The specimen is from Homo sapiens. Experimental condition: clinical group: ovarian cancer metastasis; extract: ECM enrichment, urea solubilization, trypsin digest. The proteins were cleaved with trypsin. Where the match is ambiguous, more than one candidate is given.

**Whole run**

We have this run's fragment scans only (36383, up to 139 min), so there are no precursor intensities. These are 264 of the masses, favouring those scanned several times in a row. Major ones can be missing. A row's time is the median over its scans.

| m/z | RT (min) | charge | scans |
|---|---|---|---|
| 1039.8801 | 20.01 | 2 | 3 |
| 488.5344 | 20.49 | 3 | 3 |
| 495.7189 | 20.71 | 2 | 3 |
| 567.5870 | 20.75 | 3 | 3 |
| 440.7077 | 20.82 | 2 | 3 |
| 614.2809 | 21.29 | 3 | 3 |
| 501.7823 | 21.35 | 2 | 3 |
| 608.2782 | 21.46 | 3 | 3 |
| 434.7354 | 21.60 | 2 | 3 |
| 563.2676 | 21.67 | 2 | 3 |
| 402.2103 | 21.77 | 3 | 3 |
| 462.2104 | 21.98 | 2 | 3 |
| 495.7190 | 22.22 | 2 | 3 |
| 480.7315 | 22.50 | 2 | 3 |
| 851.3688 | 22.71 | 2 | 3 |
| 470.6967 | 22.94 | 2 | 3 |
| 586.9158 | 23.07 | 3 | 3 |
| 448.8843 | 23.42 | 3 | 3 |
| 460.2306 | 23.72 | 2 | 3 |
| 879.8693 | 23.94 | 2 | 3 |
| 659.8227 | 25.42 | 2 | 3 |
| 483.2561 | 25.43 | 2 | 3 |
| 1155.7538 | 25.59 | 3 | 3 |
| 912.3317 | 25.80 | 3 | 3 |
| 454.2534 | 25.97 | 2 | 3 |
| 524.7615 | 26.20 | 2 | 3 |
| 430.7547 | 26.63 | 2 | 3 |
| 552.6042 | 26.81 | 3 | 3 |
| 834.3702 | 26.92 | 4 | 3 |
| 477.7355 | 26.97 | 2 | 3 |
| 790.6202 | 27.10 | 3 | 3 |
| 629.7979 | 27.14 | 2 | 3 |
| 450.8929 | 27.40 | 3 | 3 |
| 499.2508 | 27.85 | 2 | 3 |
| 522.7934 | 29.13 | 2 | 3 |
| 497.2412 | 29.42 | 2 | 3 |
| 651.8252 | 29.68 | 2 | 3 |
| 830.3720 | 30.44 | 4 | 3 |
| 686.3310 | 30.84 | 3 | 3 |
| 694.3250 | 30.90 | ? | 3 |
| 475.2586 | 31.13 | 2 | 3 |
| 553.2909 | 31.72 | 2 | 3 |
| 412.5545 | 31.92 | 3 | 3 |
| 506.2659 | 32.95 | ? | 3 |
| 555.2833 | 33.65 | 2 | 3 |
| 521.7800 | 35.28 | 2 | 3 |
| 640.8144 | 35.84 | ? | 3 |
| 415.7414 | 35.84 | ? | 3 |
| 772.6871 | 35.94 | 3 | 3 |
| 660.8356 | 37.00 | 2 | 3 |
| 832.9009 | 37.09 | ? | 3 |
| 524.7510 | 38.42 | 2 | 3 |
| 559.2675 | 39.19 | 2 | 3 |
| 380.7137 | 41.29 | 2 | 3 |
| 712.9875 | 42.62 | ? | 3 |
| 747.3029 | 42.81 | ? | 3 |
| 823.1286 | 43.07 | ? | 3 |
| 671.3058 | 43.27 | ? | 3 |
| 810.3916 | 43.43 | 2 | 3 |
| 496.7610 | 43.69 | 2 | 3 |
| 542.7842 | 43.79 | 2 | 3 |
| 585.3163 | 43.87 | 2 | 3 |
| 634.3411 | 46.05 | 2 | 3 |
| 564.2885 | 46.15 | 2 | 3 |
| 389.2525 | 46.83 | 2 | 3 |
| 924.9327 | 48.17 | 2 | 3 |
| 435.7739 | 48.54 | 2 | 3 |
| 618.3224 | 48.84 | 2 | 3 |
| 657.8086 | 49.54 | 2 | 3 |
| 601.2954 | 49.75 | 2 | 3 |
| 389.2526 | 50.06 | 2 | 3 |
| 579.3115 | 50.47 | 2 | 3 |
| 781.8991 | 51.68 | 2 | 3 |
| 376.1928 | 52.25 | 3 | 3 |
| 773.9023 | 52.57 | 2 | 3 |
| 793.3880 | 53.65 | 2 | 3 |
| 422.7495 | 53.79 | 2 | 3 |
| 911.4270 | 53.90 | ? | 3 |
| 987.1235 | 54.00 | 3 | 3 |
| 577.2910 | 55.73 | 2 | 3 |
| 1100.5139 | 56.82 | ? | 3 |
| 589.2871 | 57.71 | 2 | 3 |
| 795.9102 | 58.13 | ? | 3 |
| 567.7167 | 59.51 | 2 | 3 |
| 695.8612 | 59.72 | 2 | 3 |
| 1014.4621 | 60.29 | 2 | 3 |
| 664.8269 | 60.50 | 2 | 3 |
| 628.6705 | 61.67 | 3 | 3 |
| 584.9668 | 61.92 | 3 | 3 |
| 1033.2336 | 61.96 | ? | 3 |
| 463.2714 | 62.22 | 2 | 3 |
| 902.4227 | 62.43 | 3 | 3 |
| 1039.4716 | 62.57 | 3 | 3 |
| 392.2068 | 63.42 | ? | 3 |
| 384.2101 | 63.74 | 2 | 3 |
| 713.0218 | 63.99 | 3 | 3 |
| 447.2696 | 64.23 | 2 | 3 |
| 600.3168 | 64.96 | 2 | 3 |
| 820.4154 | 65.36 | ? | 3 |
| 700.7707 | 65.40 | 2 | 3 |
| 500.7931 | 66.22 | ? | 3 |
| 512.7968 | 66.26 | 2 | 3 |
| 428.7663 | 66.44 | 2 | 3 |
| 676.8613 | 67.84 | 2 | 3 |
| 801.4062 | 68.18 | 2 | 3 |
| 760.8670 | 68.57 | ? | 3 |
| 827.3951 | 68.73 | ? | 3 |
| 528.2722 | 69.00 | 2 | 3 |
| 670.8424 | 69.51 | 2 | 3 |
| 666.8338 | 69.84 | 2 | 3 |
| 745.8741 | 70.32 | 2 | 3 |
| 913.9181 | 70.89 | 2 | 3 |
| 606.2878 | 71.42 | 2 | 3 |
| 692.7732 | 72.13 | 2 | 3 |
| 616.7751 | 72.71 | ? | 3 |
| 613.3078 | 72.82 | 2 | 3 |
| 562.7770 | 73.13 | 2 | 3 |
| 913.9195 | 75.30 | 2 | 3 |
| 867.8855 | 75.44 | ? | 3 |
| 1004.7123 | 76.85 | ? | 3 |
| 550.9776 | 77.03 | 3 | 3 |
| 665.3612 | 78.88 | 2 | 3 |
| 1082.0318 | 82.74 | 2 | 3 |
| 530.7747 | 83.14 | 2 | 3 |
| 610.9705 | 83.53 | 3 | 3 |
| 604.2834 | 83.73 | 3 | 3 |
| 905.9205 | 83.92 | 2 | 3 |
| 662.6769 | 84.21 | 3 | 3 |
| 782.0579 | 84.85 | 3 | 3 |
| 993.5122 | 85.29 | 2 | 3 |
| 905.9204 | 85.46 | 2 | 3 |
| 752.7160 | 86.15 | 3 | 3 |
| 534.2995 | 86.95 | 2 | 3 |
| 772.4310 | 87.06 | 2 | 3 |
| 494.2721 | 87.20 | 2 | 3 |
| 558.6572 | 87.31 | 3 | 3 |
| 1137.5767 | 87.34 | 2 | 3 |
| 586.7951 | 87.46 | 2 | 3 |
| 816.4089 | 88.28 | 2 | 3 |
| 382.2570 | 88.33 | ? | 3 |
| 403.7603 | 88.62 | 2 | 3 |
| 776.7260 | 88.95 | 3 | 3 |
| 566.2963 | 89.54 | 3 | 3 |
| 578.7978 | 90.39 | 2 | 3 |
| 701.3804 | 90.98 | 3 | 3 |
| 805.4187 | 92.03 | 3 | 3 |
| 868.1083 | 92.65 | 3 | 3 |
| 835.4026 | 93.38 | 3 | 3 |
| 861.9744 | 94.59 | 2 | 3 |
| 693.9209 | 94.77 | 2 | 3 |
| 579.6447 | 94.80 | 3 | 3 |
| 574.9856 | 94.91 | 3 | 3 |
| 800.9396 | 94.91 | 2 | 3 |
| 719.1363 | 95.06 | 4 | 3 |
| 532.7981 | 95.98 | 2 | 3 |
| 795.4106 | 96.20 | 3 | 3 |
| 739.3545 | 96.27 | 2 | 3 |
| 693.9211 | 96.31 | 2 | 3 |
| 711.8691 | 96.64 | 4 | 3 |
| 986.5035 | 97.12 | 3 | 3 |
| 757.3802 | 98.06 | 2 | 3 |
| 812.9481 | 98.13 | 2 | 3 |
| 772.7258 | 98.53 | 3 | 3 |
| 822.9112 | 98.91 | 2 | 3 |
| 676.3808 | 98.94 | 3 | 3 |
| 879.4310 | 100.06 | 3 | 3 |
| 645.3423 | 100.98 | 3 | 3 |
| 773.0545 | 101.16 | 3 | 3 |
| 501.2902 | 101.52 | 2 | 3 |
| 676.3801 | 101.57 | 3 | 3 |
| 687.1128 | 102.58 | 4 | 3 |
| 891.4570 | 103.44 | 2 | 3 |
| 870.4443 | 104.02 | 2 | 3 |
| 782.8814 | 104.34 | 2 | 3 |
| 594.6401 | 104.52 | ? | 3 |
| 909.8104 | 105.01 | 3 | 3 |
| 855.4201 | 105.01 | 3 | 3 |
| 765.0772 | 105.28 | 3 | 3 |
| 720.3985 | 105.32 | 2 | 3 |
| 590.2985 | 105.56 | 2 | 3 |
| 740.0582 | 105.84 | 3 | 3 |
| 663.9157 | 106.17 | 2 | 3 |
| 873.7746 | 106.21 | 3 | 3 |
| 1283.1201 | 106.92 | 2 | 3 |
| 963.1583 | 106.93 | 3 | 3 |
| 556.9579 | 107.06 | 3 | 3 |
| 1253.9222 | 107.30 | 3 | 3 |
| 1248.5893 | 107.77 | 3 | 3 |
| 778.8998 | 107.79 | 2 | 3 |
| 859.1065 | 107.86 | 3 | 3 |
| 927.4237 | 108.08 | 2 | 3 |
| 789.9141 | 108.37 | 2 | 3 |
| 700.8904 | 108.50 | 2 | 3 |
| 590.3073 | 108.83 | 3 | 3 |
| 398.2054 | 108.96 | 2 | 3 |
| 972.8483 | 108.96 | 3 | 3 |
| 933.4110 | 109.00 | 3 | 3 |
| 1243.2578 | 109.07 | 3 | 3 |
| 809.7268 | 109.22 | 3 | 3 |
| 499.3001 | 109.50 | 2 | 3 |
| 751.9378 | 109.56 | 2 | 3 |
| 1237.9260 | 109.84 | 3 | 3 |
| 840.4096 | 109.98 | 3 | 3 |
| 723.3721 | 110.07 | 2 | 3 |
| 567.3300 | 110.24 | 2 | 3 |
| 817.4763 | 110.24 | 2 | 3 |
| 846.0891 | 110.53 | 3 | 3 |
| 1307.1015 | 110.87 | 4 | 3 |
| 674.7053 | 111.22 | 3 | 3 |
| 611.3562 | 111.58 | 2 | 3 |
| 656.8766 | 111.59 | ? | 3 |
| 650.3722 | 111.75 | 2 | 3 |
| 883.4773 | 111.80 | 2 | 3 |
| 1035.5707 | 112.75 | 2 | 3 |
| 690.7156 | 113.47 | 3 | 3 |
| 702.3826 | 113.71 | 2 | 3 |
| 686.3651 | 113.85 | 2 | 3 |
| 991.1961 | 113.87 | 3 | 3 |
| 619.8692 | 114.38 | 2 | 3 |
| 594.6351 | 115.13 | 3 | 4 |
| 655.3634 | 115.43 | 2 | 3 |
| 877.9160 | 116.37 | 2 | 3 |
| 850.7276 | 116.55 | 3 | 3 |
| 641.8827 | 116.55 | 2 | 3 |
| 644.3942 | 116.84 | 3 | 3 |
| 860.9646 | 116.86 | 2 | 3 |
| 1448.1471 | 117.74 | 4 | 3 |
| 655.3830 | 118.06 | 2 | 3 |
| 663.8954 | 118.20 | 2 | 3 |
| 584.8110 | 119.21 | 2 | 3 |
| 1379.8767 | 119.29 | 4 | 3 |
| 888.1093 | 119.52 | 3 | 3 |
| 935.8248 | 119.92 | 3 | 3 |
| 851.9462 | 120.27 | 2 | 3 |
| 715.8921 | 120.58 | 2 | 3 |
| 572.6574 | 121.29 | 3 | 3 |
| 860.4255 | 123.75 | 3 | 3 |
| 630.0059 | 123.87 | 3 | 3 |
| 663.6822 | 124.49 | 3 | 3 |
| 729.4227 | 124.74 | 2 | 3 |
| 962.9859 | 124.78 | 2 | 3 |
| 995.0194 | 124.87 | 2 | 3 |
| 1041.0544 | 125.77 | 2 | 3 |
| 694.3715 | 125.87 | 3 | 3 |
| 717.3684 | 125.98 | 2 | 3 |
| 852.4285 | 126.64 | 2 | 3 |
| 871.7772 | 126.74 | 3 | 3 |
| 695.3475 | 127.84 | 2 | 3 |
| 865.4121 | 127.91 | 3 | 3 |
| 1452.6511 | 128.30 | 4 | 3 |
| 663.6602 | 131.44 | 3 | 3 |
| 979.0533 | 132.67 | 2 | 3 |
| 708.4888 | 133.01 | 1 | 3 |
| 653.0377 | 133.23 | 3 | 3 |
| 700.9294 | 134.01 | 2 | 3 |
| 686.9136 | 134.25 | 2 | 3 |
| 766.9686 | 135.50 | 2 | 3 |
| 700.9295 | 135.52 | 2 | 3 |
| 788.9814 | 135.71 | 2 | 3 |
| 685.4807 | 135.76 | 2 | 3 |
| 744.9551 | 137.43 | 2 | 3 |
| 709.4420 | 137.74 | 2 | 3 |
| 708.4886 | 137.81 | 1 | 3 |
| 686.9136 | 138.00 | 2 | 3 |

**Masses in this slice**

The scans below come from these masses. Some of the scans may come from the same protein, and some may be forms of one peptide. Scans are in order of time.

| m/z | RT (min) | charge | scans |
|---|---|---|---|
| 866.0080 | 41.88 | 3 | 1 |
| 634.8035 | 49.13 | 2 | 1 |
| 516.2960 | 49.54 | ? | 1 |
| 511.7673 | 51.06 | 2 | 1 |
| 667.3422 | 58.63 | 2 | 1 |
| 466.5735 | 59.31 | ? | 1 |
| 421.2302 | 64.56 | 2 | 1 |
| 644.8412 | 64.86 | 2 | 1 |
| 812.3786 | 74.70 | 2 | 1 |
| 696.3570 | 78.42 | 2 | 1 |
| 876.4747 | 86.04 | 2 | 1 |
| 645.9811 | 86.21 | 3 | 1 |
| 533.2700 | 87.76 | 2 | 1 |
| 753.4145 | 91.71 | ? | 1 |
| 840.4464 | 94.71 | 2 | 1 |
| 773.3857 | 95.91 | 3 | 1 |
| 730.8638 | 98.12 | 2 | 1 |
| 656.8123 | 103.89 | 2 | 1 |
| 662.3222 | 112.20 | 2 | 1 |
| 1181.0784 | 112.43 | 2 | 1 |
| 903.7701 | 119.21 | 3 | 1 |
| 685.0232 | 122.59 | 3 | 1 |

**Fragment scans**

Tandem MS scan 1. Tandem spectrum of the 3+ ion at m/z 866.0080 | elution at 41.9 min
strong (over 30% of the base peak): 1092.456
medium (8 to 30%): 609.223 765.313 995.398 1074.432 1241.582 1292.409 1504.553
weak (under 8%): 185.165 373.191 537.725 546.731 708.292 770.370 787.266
Labelled peaks: a2 = 185.165; b3 = 373.191; y9-H2O 2+ = 537.725; y9 2+ = 546.731; y4 = 609.223; y5 = 708.292; y6 = 765.313; y8 = 995.398; y9 = 1092.456; b13 = 1504.553
Candidate: VLC(cam)AC(cam)NGHSETC(cam)DPETGVC(cam)NC(cam)R (fairly confident)
Protein: Laminin subunit gamma-1 (LAMC1, P11047)

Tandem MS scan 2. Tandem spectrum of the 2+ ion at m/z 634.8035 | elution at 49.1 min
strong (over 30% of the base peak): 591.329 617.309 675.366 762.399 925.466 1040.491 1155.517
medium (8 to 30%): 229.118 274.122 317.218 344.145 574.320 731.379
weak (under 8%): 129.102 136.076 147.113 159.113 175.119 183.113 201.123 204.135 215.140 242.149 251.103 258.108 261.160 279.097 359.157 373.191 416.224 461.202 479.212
Labelled peaks: y1-H2O = 129.102; Imm-Y = 136.076; y1 = 147.113; a2 = 201.123; y2 = 204.135; b2 = 229.118; internal YS = 251.103; internal QE = 258.108; internal N(deam)Y = 279.097; y3 = 317.218; b3 = 344.145; internal TQE = 359.157; y7-NH3 2+ = 373.191; y5 = 574.320; y6 = 675.366; y7 = 762.399; y8 = 925.466; y9 = 1040.491; y10 = 1155.517
Candidate: LDN(deam)YSTQELGK (confident)
Protein: 5'-nucleotidase (NT5E, P21589)

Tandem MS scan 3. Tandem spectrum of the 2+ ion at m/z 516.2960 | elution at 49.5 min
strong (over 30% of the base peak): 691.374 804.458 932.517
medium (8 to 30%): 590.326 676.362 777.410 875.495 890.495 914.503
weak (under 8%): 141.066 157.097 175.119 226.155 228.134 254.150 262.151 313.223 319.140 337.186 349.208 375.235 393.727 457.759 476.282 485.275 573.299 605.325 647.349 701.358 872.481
Labelled peaks: b2 = 157.097; y1 = 175.119; b3 = 228.134; y2 = 262.151; y6-H2O 2+ = 337.186; y3 = 375.235; y7-H2O 2+ = 393.727; y9-H2O 2+ = 457.759; y4 = 476.282; y5-NH3 = 573.299; y5 = 590.326; y6 = 691.374; y7 = 804.458; y8 = 875.495; y9-H2O = 914.503; y9 = 932.517
Candidate: VGALTNTLSR (confident)
Protein: Perilipin-1 (PLIN1, O60240)

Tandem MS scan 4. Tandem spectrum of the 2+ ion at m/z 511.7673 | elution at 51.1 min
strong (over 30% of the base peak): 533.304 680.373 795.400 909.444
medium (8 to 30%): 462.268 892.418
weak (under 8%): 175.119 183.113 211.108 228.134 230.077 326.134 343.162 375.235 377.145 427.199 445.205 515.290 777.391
Labelled peaks: y1 = 175.119; b2-NH3 = 211.108; b2 = 228.134; internal ND = 230.077; b3-NH3 = 326.134; b3 = 343.162; y3 = 375.235; internal NDF = 377.145; y4 = 462.268; y5-H2O = 515.290; y5 = 533.304; y6 = 680.373; y7-H2O = 777.391; y7 = 795.400; y8-NH3 = 892.418; y8 = 909.444
Candidate: LNDFASTVR (confident)
Protein: Cytochrome c oxidase subunit 5A, mitochondrial (COX5A, P20674)

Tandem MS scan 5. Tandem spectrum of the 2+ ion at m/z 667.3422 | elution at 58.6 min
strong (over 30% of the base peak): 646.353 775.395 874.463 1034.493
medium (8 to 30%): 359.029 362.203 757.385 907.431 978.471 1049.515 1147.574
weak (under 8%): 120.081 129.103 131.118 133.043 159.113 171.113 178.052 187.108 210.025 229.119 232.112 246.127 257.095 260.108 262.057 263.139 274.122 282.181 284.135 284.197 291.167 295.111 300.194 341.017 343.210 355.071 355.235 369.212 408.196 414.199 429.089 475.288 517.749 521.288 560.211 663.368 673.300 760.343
Labelled peaks: y1-H2O = 129.103; Imm-C(cam) = 133.043; a2 = 159.113; b2 = 187.108; internal VE = 229.119; internal C(cam)V-CO = 232.112; internal IC(cam)-CO = 246.127; internal C(cam)V = 260.108; internal IC(cam) = 274.122; b3-H2O = 282.181; y3 = 291.167; b3 = 300.194; y4 = 362.203; internal EGNI = 414.199; y5 = 475.288; y10 2+ = 517.749; y7 = 646.353; y8-H2O = 757.385; y8 = 775.395; y9 = 874.463; y10 = 1034.493; y11 = 1147.574
Candidate: SVIC(cam)VEGNIASGK (confident)
Protein: Thymidine kinase 2, mitochondrial (TK2, O00142)

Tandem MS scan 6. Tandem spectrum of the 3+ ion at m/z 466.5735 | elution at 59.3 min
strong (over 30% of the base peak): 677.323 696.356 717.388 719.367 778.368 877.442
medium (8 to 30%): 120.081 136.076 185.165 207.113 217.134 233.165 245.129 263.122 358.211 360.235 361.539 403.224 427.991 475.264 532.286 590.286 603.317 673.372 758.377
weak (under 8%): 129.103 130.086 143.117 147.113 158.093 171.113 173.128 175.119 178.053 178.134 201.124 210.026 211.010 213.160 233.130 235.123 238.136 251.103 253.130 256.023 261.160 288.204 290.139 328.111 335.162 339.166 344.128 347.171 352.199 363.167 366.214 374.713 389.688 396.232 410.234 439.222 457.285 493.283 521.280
Labelled peaks: Imm-F = 120.081; y1-H2O = 129.103; y1-NH3 = 130.086; Imm-Y = 136.076; y1 = 147.113; a2 = 233.130; y4 2+ = 238.136; y6 2+ = 339.166; internal PFI = 358.211; y3 = 360.235; y7 2+ = 389.688; y8 2+ = 439.222; y4 = 475.264; a4 = 493.283; b4 = 521.280; y5 = 590.286; y6 = 677.323; y7 = 778.368; y8 = 877.442
Candidate: YPFIVTSDDGRK (confident)
Protein: 5'-nucleotidase (NT5E, P21589)

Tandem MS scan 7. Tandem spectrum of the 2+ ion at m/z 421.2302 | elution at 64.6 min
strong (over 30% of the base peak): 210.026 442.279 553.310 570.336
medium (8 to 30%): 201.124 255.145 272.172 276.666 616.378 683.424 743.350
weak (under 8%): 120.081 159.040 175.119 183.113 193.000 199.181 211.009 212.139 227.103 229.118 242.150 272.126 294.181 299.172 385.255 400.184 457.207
Labelled peaks: b1 = 159.040; y1 = 175.119; internal IQ = 242.150; y2-NH3 = 255.145; b2 = 272.126; y2 = 272.172; internal IQG = 299.172; y3 = 385.255; b3 = 400.184; y4 = 442.279; b4 = 457.207; y5-NH3 = 553.310; y5 = 570.336; y6 = 683.424
Candidate: (carb)-DIQGLPR (fairly confident)
Protein: EH domain-containing protein 2 (EHD2, Q9NZN4)

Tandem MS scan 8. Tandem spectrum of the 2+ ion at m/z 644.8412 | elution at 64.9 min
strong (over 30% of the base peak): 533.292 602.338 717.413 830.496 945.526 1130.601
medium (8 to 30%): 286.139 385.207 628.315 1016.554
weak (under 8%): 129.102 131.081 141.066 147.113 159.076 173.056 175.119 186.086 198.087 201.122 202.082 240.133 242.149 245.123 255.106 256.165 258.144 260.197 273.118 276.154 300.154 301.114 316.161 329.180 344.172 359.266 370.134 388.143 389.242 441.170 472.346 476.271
Labelled peaks: y1-H2O = 129.102; a2 = 131.081; b2-H2O = 141.066; y1 = 147.113; b2 = 159.076; internal GGA = 186.086; b3-H2O = 198.087; internal SI = 201.122; internal SGG = 202.082; internal ALG = 242.149; a4 = 245.123; b4-H2O = 255.106; y2-H2O = 258.144; b4 = 273.118; y2 = 276.154; internal ADL = 300.154; internal GGAD = 301.114; internal ALGS = 329.180; y3 = 389.242; b6-H2O = 441.170; y4 = 476.271; y5 = 533.292; y7 = 717.413; y8 = 830.496; y9 = 945.526; y10 = 1016.554; y12 = 1130.601
Candidate: ASGGADLALGSIEK (confident)
Protein: Perilipin-1 (PLIN1, O60240)

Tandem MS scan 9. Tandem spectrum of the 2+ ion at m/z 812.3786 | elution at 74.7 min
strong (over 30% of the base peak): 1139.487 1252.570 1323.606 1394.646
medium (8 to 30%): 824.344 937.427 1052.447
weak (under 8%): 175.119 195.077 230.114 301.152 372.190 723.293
Labelled peaks: y1 = 175.119; b2 = 230.114; b3 = 301.152; b4 = 372.190; y5 = 723.293; y6 = 824.344; y7 = 937.427; y8 = 1052.447; y9 = 1139.487; y10 = 1252.570; y11 = 1323.606; y12 = 1394.646
Candidate: TQAALSN(deam)LTC(cam)C(cam)IDR (confident)
Protein: Multimerin-1 (MMRN1, Q13201)

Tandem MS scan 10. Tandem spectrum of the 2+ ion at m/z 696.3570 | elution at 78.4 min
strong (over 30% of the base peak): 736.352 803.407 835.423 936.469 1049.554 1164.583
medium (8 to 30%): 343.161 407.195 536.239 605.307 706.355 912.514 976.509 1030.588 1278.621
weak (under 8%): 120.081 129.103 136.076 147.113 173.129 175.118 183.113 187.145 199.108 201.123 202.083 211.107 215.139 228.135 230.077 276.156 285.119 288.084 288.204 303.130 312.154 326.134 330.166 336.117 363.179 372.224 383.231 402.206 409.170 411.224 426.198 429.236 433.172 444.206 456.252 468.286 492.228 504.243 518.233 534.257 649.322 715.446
Labelled peaks: y1-H2O = 129.103; y1 = 147.113; internal TV-CO = 173.129; internal TV-H2O = 183.113; internal LT-CO = 187.145; internal TV = 201.123; internal NN(deam)-CO = 202.083; b2-NH3 = 211.107; internal LT = 215.139; b2 = 228.135; internal NN(deam) = 230.077; y2 = 276.156; internal N(deam)LT-H2O = 312.154; b3-NH3 = 326.134; internal N(deam)LT = 330.166; b3 = 343.161; y3 = 407.195; internal N(deam)LTV = 429.236; internal NN(deam)LT = 444.206; y4-H2O = 518.233; y4 = 536.239; y5 = 649.322; y6 = 736.352; y7 = 835.423; y8 = 936.469; y9 = 1049.554; y10 = 1164.583; y11 = 1278.621
Candidate: INN(deam)LTVSLEMEK (confident)
Protein: Multimerin-1 (MMRN1, Q13201)

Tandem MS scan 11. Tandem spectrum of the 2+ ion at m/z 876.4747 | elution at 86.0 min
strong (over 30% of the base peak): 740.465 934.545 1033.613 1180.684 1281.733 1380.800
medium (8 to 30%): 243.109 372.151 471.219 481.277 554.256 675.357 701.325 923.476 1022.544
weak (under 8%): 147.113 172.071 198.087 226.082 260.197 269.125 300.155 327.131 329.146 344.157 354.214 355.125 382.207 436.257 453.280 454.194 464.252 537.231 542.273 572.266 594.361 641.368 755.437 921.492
Labelled peaks: y1 = 147.113; b1 = 172.071; b2-NH3 = 226.082; b2 = 243.109; y2 = 260.197; internal PGN = 269.125; internal AEV = 300.155; a3 = 344.157; b3-NH3 = 355.125; b3 = 372.151; internal PGNL = 382.207; b4-NH3 = 454.194; b4 = 471.219; internal PGNLV = 481.277; b5-H2O = 554.256; b5 = 572.266; internal PGNLVI = 594.361; y12 2+ = 641.368; b6-H2O = 701.325; y7 = 740.465; y9 = 934.545; y10 = 1033.613; y11 = 1180.684; y12 = 1281.733; y13 = 1380.800
Candidate: (carb)-QAEVTFVGHPGNLVIK (leaning)
Protein: Nidogen-1 (NID1, P14543), if the peptide is right

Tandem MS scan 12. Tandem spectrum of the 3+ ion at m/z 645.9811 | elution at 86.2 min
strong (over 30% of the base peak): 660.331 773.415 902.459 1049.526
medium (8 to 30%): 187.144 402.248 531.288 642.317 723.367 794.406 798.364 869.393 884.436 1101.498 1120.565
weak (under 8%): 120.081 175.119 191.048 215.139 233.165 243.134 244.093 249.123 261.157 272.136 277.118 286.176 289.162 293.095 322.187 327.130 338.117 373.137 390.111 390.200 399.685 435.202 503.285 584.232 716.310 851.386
Labelled peaks: Imm-F = 120.081; y1 = 175.119; a2 = 187.144; b2 = 215.139; internal EI = 243.134; internal N(deam)Q = 244.093; internal FE-CO = 249.123; y2-NH3 = 272.136; internal FE = 277.118; b3 = 286.176; y2 = 289.162; internal EN(deam)Q = 373.137; internal FEI = 390.200; y3 = 402.248; y4 = 531.288; y5-H2O = 642.317; y5 = 660.331; y6 = 773.415; b8-H2O = 798.364; b9-H2O = 869.393; y7 = 902.459; y8 = 1049.526; y9 = 1120.565
Candidate: TLAGEN(deam)QTAFEIEELNR (leaning); else TLAGENQ(deam)TAFEIEELNR (doubtful)
Protein: Laminin subunit gamma-1 (LAMC1, P11047)

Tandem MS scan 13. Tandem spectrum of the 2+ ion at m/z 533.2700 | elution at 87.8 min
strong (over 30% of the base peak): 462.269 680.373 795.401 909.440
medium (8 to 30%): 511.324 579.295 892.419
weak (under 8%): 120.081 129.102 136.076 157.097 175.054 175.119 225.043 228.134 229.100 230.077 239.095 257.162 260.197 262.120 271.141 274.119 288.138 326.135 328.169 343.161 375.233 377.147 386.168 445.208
Against scan 4, the neutral mass is about 43.01 Da heavier. The peaks in common include scan 4's y1, y3, y4, y6, y7 and y8. Moved by the same mass: that scan's b2 to 271.141, b3 to 386.168.
Labelled peaks: Imm-F = 120.081; a1 = 129.102; b1 = 157.097; y1 = 175.119; internal ND = 230.077; y2-NH3 = 257.162; b2 = 271.141; y3 = 375.233; internal NDF = 377.147; b3 = 386.168; y4 = 462.269; y6 = 680.373; y7 = 795.401; y8-NH3 = 892.419; y8 = 909.440
Candidate: (carb)-LNDFASTVR (fairly confident)
Protein: Cytochrome c oxidase subunit 5A, mitochondrial (COX5A, P20674)

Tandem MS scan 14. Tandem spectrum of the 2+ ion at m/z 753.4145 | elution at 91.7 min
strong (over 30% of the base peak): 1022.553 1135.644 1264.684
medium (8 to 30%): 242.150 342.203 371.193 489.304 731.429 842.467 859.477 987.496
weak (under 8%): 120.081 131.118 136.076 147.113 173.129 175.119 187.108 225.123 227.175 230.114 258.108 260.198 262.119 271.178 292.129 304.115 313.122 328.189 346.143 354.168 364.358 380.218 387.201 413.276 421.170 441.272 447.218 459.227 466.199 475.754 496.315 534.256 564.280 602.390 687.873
Labelled peaks: Imm-Y = 136.076; y1 = 147.113; b2-NH3 = 225.123; internal TQ = 230.114; b2 = 242.150; internal QE = 258.108; y2 = 260.198; internal YQ = 292.129; b3-NH3 = 354.168; b3 = 371.193; internal YQE = 421.170; y4 = 489.304; internal QEIY = 534.256; y5 = 602.390; y11-H2O 2+ = 687.873; y6 = 731.429; y7-NH3 = 842.467; y8 = 1022.553; y9 = 1135.644; y10 = 1264.684
Candidate: LQEIYQELTQLK (confident)
Protein: CD209 antigen (CD209, Q9NNX6) (or a close relative)

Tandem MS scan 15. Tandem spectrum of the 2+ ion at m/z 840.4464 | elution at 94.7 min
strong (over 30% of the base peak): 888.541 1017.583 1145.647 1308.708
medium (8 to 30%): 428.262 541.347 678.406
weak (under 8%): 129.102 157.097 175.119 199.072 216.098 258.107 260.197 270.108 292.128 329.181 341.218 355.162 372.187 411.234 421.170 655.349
Labelled peaks: a1 = 129.102; b1 = 157.097; y1 = 175.119; internal SQ = 216.098; internal QE = 258.107; internal QY = 292.128; b3-NH3 = 355.162; b3 = 372.187; y4-NH3 = 411.234; internal YQE = 421.170; y4 = 428.262; y5 = 541.347; y6 = 678.406; y8 = 888.541; y9 = 1017.583; y10 = 1145.647; y11 = 1308.708
Candidate: (carb)-LSQYQEPLHLPGVR (fairly confident)
Protein: Propionyl-CoA carboxylase alpha chain, mitochondrial (PCCA, P05165)

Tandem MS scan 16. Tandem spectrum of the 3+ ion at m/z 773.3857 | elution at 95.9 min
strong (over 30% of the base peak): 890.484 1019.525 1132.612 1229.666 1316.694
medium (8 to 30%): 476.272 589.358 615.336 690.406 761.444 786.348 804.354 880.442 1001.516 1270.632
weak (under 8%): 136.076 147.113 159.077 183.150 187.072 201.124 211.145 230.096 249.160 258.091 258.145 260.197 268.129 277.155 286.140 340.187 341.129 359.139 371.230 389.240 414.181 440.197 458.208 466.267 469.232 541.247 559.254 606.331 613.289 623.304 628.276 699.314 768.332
Labelled peaks: y1 = 147.113; a2 = 159.077; internal PL-CO = 183.150; b2 = 187.072; internal TV = 201.124; internal PL = 211.145; internal PC(cam)-CO = 230.096; internal PC(cam) = 258.091; a3 = 258.145; y2 = 260.197; b3-H2O = 268.129; b3 = 286.140; internal PLE = 340.187; internal PC(cam)T-H2O = 341.129; internal PC(cam)T = 359.139; y3-H2O = 371.230; y3 = 389.240; internal VPC(cam)T = 458.208; internal PLEE = 469.232; y4 = 476.272; internal PC(cam)TVT = 559.254; y5 = 589.358; y11-H2O 2+ = 606.331; y11 2+ = 615.336; y6 = 690.406; y7 = 761.444; y8 = 890.484; y9-H2O = 1001.516; y9 = 1019.525; y10 = 1132.612; y11 = 1229.666; y12 = 1316.694
Candidate: GEVPC(cam)TVTSASPLEEATLSELK (confident)
Protein: ATP synthase peripheral stalk subunit OSCP, mitochondrial (ATP5PO, P48047)

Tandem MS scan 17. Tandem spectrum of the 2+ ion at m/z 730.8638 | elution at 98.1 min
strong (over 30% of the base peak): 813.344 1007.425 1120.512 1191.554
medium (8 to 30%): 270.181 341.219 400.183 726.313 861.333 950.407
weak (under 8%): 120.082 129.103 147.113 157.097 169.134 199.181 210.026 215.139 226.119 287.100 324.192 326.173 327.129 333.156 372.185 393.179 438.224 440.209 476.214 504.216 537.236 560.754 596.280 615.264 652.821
Labelled peaks: Imm-F = 120.082; a1 = 129.103; y1 = 147.113; b1 = 157.097; b2 = 270.181; b3 = 341.219; y3 = 393.179; y9 2+ = 504.216; y10 2+ = 560.754; y11 2+ = 596.280; y12 2+ = 652.821; y6 = 726.313; y7 = 813.344; y8 = 950.407; y9 = 1007.425; y10 = 1120.512; y11 = 1191.554
Candidate: (carb)-IIALGHSGFEMDK (leaning)
Protein: 5'-nucleotidase (NT5E, P21589), if the peptide is right

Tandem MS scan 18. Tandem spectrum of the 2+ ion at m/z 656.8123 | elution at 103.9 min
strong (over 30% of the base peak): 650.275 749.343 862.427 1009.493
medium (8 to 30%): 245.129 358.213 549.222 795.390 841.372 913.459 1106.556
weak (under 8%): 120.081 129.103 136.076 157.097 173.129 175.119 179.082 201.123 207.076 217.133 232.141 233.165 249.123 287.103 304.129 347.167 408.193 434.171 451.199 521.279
Labelled peaks: Imm-F = 120.081; Imm-Y = 136.076; internal VT-CO = 173.129; y1 = 175.119; a1 = 179.082; internal VT = 201.123; b1 = 207.076; internal PF-CO = 217.133; y2 = 232.141; internal PF = 245.129; b2 = 304.129; y3 = 347.167; internal PFI = 358.213; b3 = 451.199; y5 = 549.222; y6 = 650.275; y7 = 749.343; y8 = 862.427; y9 = 1009.493; y10 = 1106.556
Candidate: (carb)-YPFIVTSDDGR (leaning)
Protein: 5'-nucleotidase (NT5E, P21589), if the peptide is right

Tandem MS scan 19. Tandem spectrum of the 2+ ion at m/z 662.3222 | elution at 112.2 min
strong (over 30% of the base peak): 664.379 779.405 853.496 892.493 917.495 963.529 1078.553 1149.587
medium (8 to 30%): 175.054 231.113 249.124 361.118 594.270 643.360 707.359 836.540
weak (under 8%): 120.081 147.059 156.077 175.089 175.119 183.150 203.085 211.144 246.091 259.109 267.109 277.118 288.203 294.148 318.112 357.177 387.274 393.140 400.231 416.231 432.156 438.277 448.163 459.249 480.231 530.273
Labelled peaks: a1 = 147.059; b1 = 175.054; y1 = 175.119; b2 = 246.091; y2 = 288.203; b3 = 361.118; y3 = 387.274; internal DNY = 393.140; b4 = 432.156; y5 = 664.379; y6 = 779.405; y7 = 892.493; y8 = 963.529; y9 = 1078.553; y10 = 1149.587
Candidate: (carb)-MADALDNYVIR (fairly confident)
Protein: Propionyl-CoA carboxylase alpha chain, mitochondrial (PCCA, P05165)

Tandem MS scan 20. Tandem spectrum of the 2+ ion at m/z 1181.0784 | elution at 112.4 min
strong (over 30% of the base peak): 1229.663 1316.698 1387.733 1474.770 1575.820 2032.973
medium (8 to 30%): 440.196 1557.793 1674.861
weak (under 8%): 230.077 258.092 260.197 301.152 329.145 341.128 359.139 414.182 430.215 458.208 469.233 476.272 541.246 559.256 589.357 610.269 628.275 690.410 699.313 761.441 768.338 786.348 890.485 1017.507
Against scan 16, the neutral mass is about 43.01 Da heavier. The peaks in common include scan 16's y2, y4, y5, y6, y7, y8, y11 and y12. Shifted by that mass: scan 16's b2 to 230.077, b3 to 329.145.
Labelled peaks: b2 = 230.077; internal PC(cam) = 258.092; y2 = 260.197; a3 = 301.152; b3 = 329.145; internal PC(cam)T-H2O = 341.128; internal PC(cam)T = 359.139; internal VPC(cam)T = 458.208; internal PLEE = 469.233; y4 = 476.272; internal PC(cam)TVT = 559.256; y5 = 589.357; y6 = 690.410; y7 = 761.441; b7-H2O = 768.338; b7 = 786.348; y8 = 890.485; y11 = 1229.663; y12 = 1316.698; y13 = 1387.733; y14 = 1474.770; y15-H2O = 1557.793; y15 = 1575.820
Candidate: (carb)-GEVPC(cam)TVTSASPLEEATLSELK (tentative)
Protein: ATP synthase peripheral stalk subunit OSCP, mitochondrial (ATP5PO, P48047), if the peptide is right

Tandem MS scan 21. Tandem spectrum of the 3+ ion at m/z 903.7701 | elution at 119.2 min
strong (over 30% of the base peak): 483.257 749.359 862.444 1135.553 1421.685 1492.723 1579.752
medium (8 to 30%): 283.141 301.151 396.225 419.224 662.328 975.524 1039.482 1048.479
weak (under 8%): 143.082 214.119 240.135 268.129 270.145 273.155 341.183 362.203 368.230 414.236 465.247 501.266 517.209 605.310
Labelled peaks: b1 = 143.082; b2 = 214.119; a3 = 273.155; b3-H2O = 283.141; b3 = 301.151; y3 = 362.203; b4-H2O = 396.225; b4 = 414.236; y4 = 419.224; b5-H2O = 483.257; b5 = 501.266; internal PTSC(cam)A = 517.209; y5 = 605.310; y6 = 662.328; y7 = 749.359; y8 = 862.444; y9 = 975.524; y20-H2O 2+ = 1039.482; y20 2+ = 1048.479; y10 = 1135.553; y13 = 1421.685; y14 = 1492.723; y15 = 1579.752
Candidate: (carb)-VASISLPTSC(cam)ASAGTQC(cam)LISGWGNTK (leaning)
Protein: Serine protease 1 (PRSS1, P00760, Bos taurus), a common contaminant, if the peptide is right

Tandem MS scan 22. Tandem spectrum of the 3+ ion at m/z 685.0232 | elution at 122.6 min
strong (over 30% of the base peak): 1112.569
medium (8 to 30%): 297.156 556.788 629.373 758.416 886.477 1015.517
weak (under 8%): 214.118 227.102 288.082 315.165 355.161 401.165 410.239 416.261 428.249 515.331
Labelled peaks: b2 = 214.118; internal PE = 227.102; internal DGD = 288.082; b3-H2O = 297.156; b3 = 315.165; internal PEQ = 355.161; internal LDGD = 401.165; b4-H2O = 410.239; y3 = 416.261; b4 = 428.249; y4 = 515.331; y9 2+ = 556.788; y5 = 629.373; y6 = 758.416; y7 = 886.477; y8 = 1015.517; y9 = 1112.569
Candidate: (carb)-GLTLLDGDLPEQENVLQR (fairly confident)
Protein: Perilipin-1 (PLIN1, O60240)

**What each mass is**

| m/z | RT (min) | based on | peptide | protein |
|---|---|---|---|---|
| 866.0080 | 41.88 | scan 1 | VLC(cam)AC(cam)NGHSETC(cam)DPETGVC(cam)NC(cam)R | LAMC1 |
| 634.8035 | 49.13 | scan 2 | LDN(deam)YSTQELGK | NT5E |
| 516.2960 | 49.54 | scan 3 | VGALTNTLSR | PLIN1 |
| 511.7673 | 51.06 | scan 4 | LNDFASTVR | COX5A |
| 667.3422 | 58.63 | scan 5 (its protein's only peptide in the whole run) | SVIC(cam)VEGNIASGK | TK2 (rests on one peptide) |
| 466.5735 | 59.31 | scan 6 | YPFIVTSDDGRK | NT5E |
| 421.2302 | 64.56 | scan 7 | (carb)-DIQGLPR | EHD2 |
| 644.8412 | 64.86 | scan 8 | ASGGADLALGSIEK | PLIN1 |
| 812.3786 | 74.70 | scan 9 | TQAALSN(deam)LTC(cam)C(cam)IDR | MMRN1 |
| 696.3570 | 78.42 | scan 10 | INN(deam)LTVSLEMEK | MMRN1 |
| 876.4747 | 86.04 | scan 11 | (carb)-QAEVTFVGHPGNLVIK (uncertain) | NID1, if the peptide is right |
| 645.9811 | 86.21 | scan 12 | TLAGEN(deam)QTAFEIEELNR (uncertain) | LAMC1 |
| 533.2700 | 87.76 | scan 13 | (carb)-LNDFASTVR | COX5A |
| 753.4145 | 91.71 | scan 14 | LQEIYQELTQLK | CD209 (or a close relative) |
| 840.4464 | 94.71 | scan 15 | (carb)-LSQYQEPLHLPGVR | PCCA |
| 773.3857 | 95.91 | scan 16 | GEVPC(cam)TVTSASPLEEATLSELK | ATP5PO |
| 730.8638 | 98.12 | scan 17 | (carb)-IIALGHSGFEMDK (uncertain) | NT5E, if the peptide is right |
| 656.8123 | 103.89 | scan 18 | (carb)-YPFIVTSDDGR (uncertain) | NT5E, if the peptide is right |
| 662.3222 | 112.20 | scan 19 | (carb)-MADALDNYVIR | PCCA |
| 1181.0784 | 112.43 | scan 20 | (carb)-GEVPC(cam)TVTSASPLEEATLSELK (uncertain) | ATP5PO, if the peptide is right |
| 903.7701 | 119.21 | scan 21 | (carb)-VASISLPTSC(cam)ASAGTQC(cam)LISGWGNTK (uncertain) | PRSS1 of Bos taurus, a contaminant, if the peptide is right |
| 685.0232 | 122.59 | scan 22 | (carb)-GLTLLDGDLPEQENVLQR | PLIN1 |

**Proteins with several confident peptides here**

- Scans 1 and 12: 2 peptides of Laminin subunit gamma-1 (LAMC1, P11047). These scans cover residues 722-743 and 1218-1234 of its 1609 residues.
- Scans 2 and 6: 2 peptides of 5'-nucleotidase (NT5E, P21589). These scans cover residues 263-274 and 331-341 of its 574 residues. Scans 17 and 18 may belong here too.
- Scans 3, 8 and 22: 3 peptides of Perilipin-1 (PLIN1, O60240). These scans cover residues 6-23, 173-186 and 222-231 of its 522 residues.
- Scans 9 and 10: 2 peptides of Multimerin-1 (MMRN1, Q13201). These scans cover residues 574-585 and 975-988 of its 1228 residues.
- Scans 15 and 19: 2 peptides of Propionyl-CoA carboxylase alpha chain, mitochondrial (PCCA, P05165). These scans cover residues 417-430 and 466-476 of its 728 residues.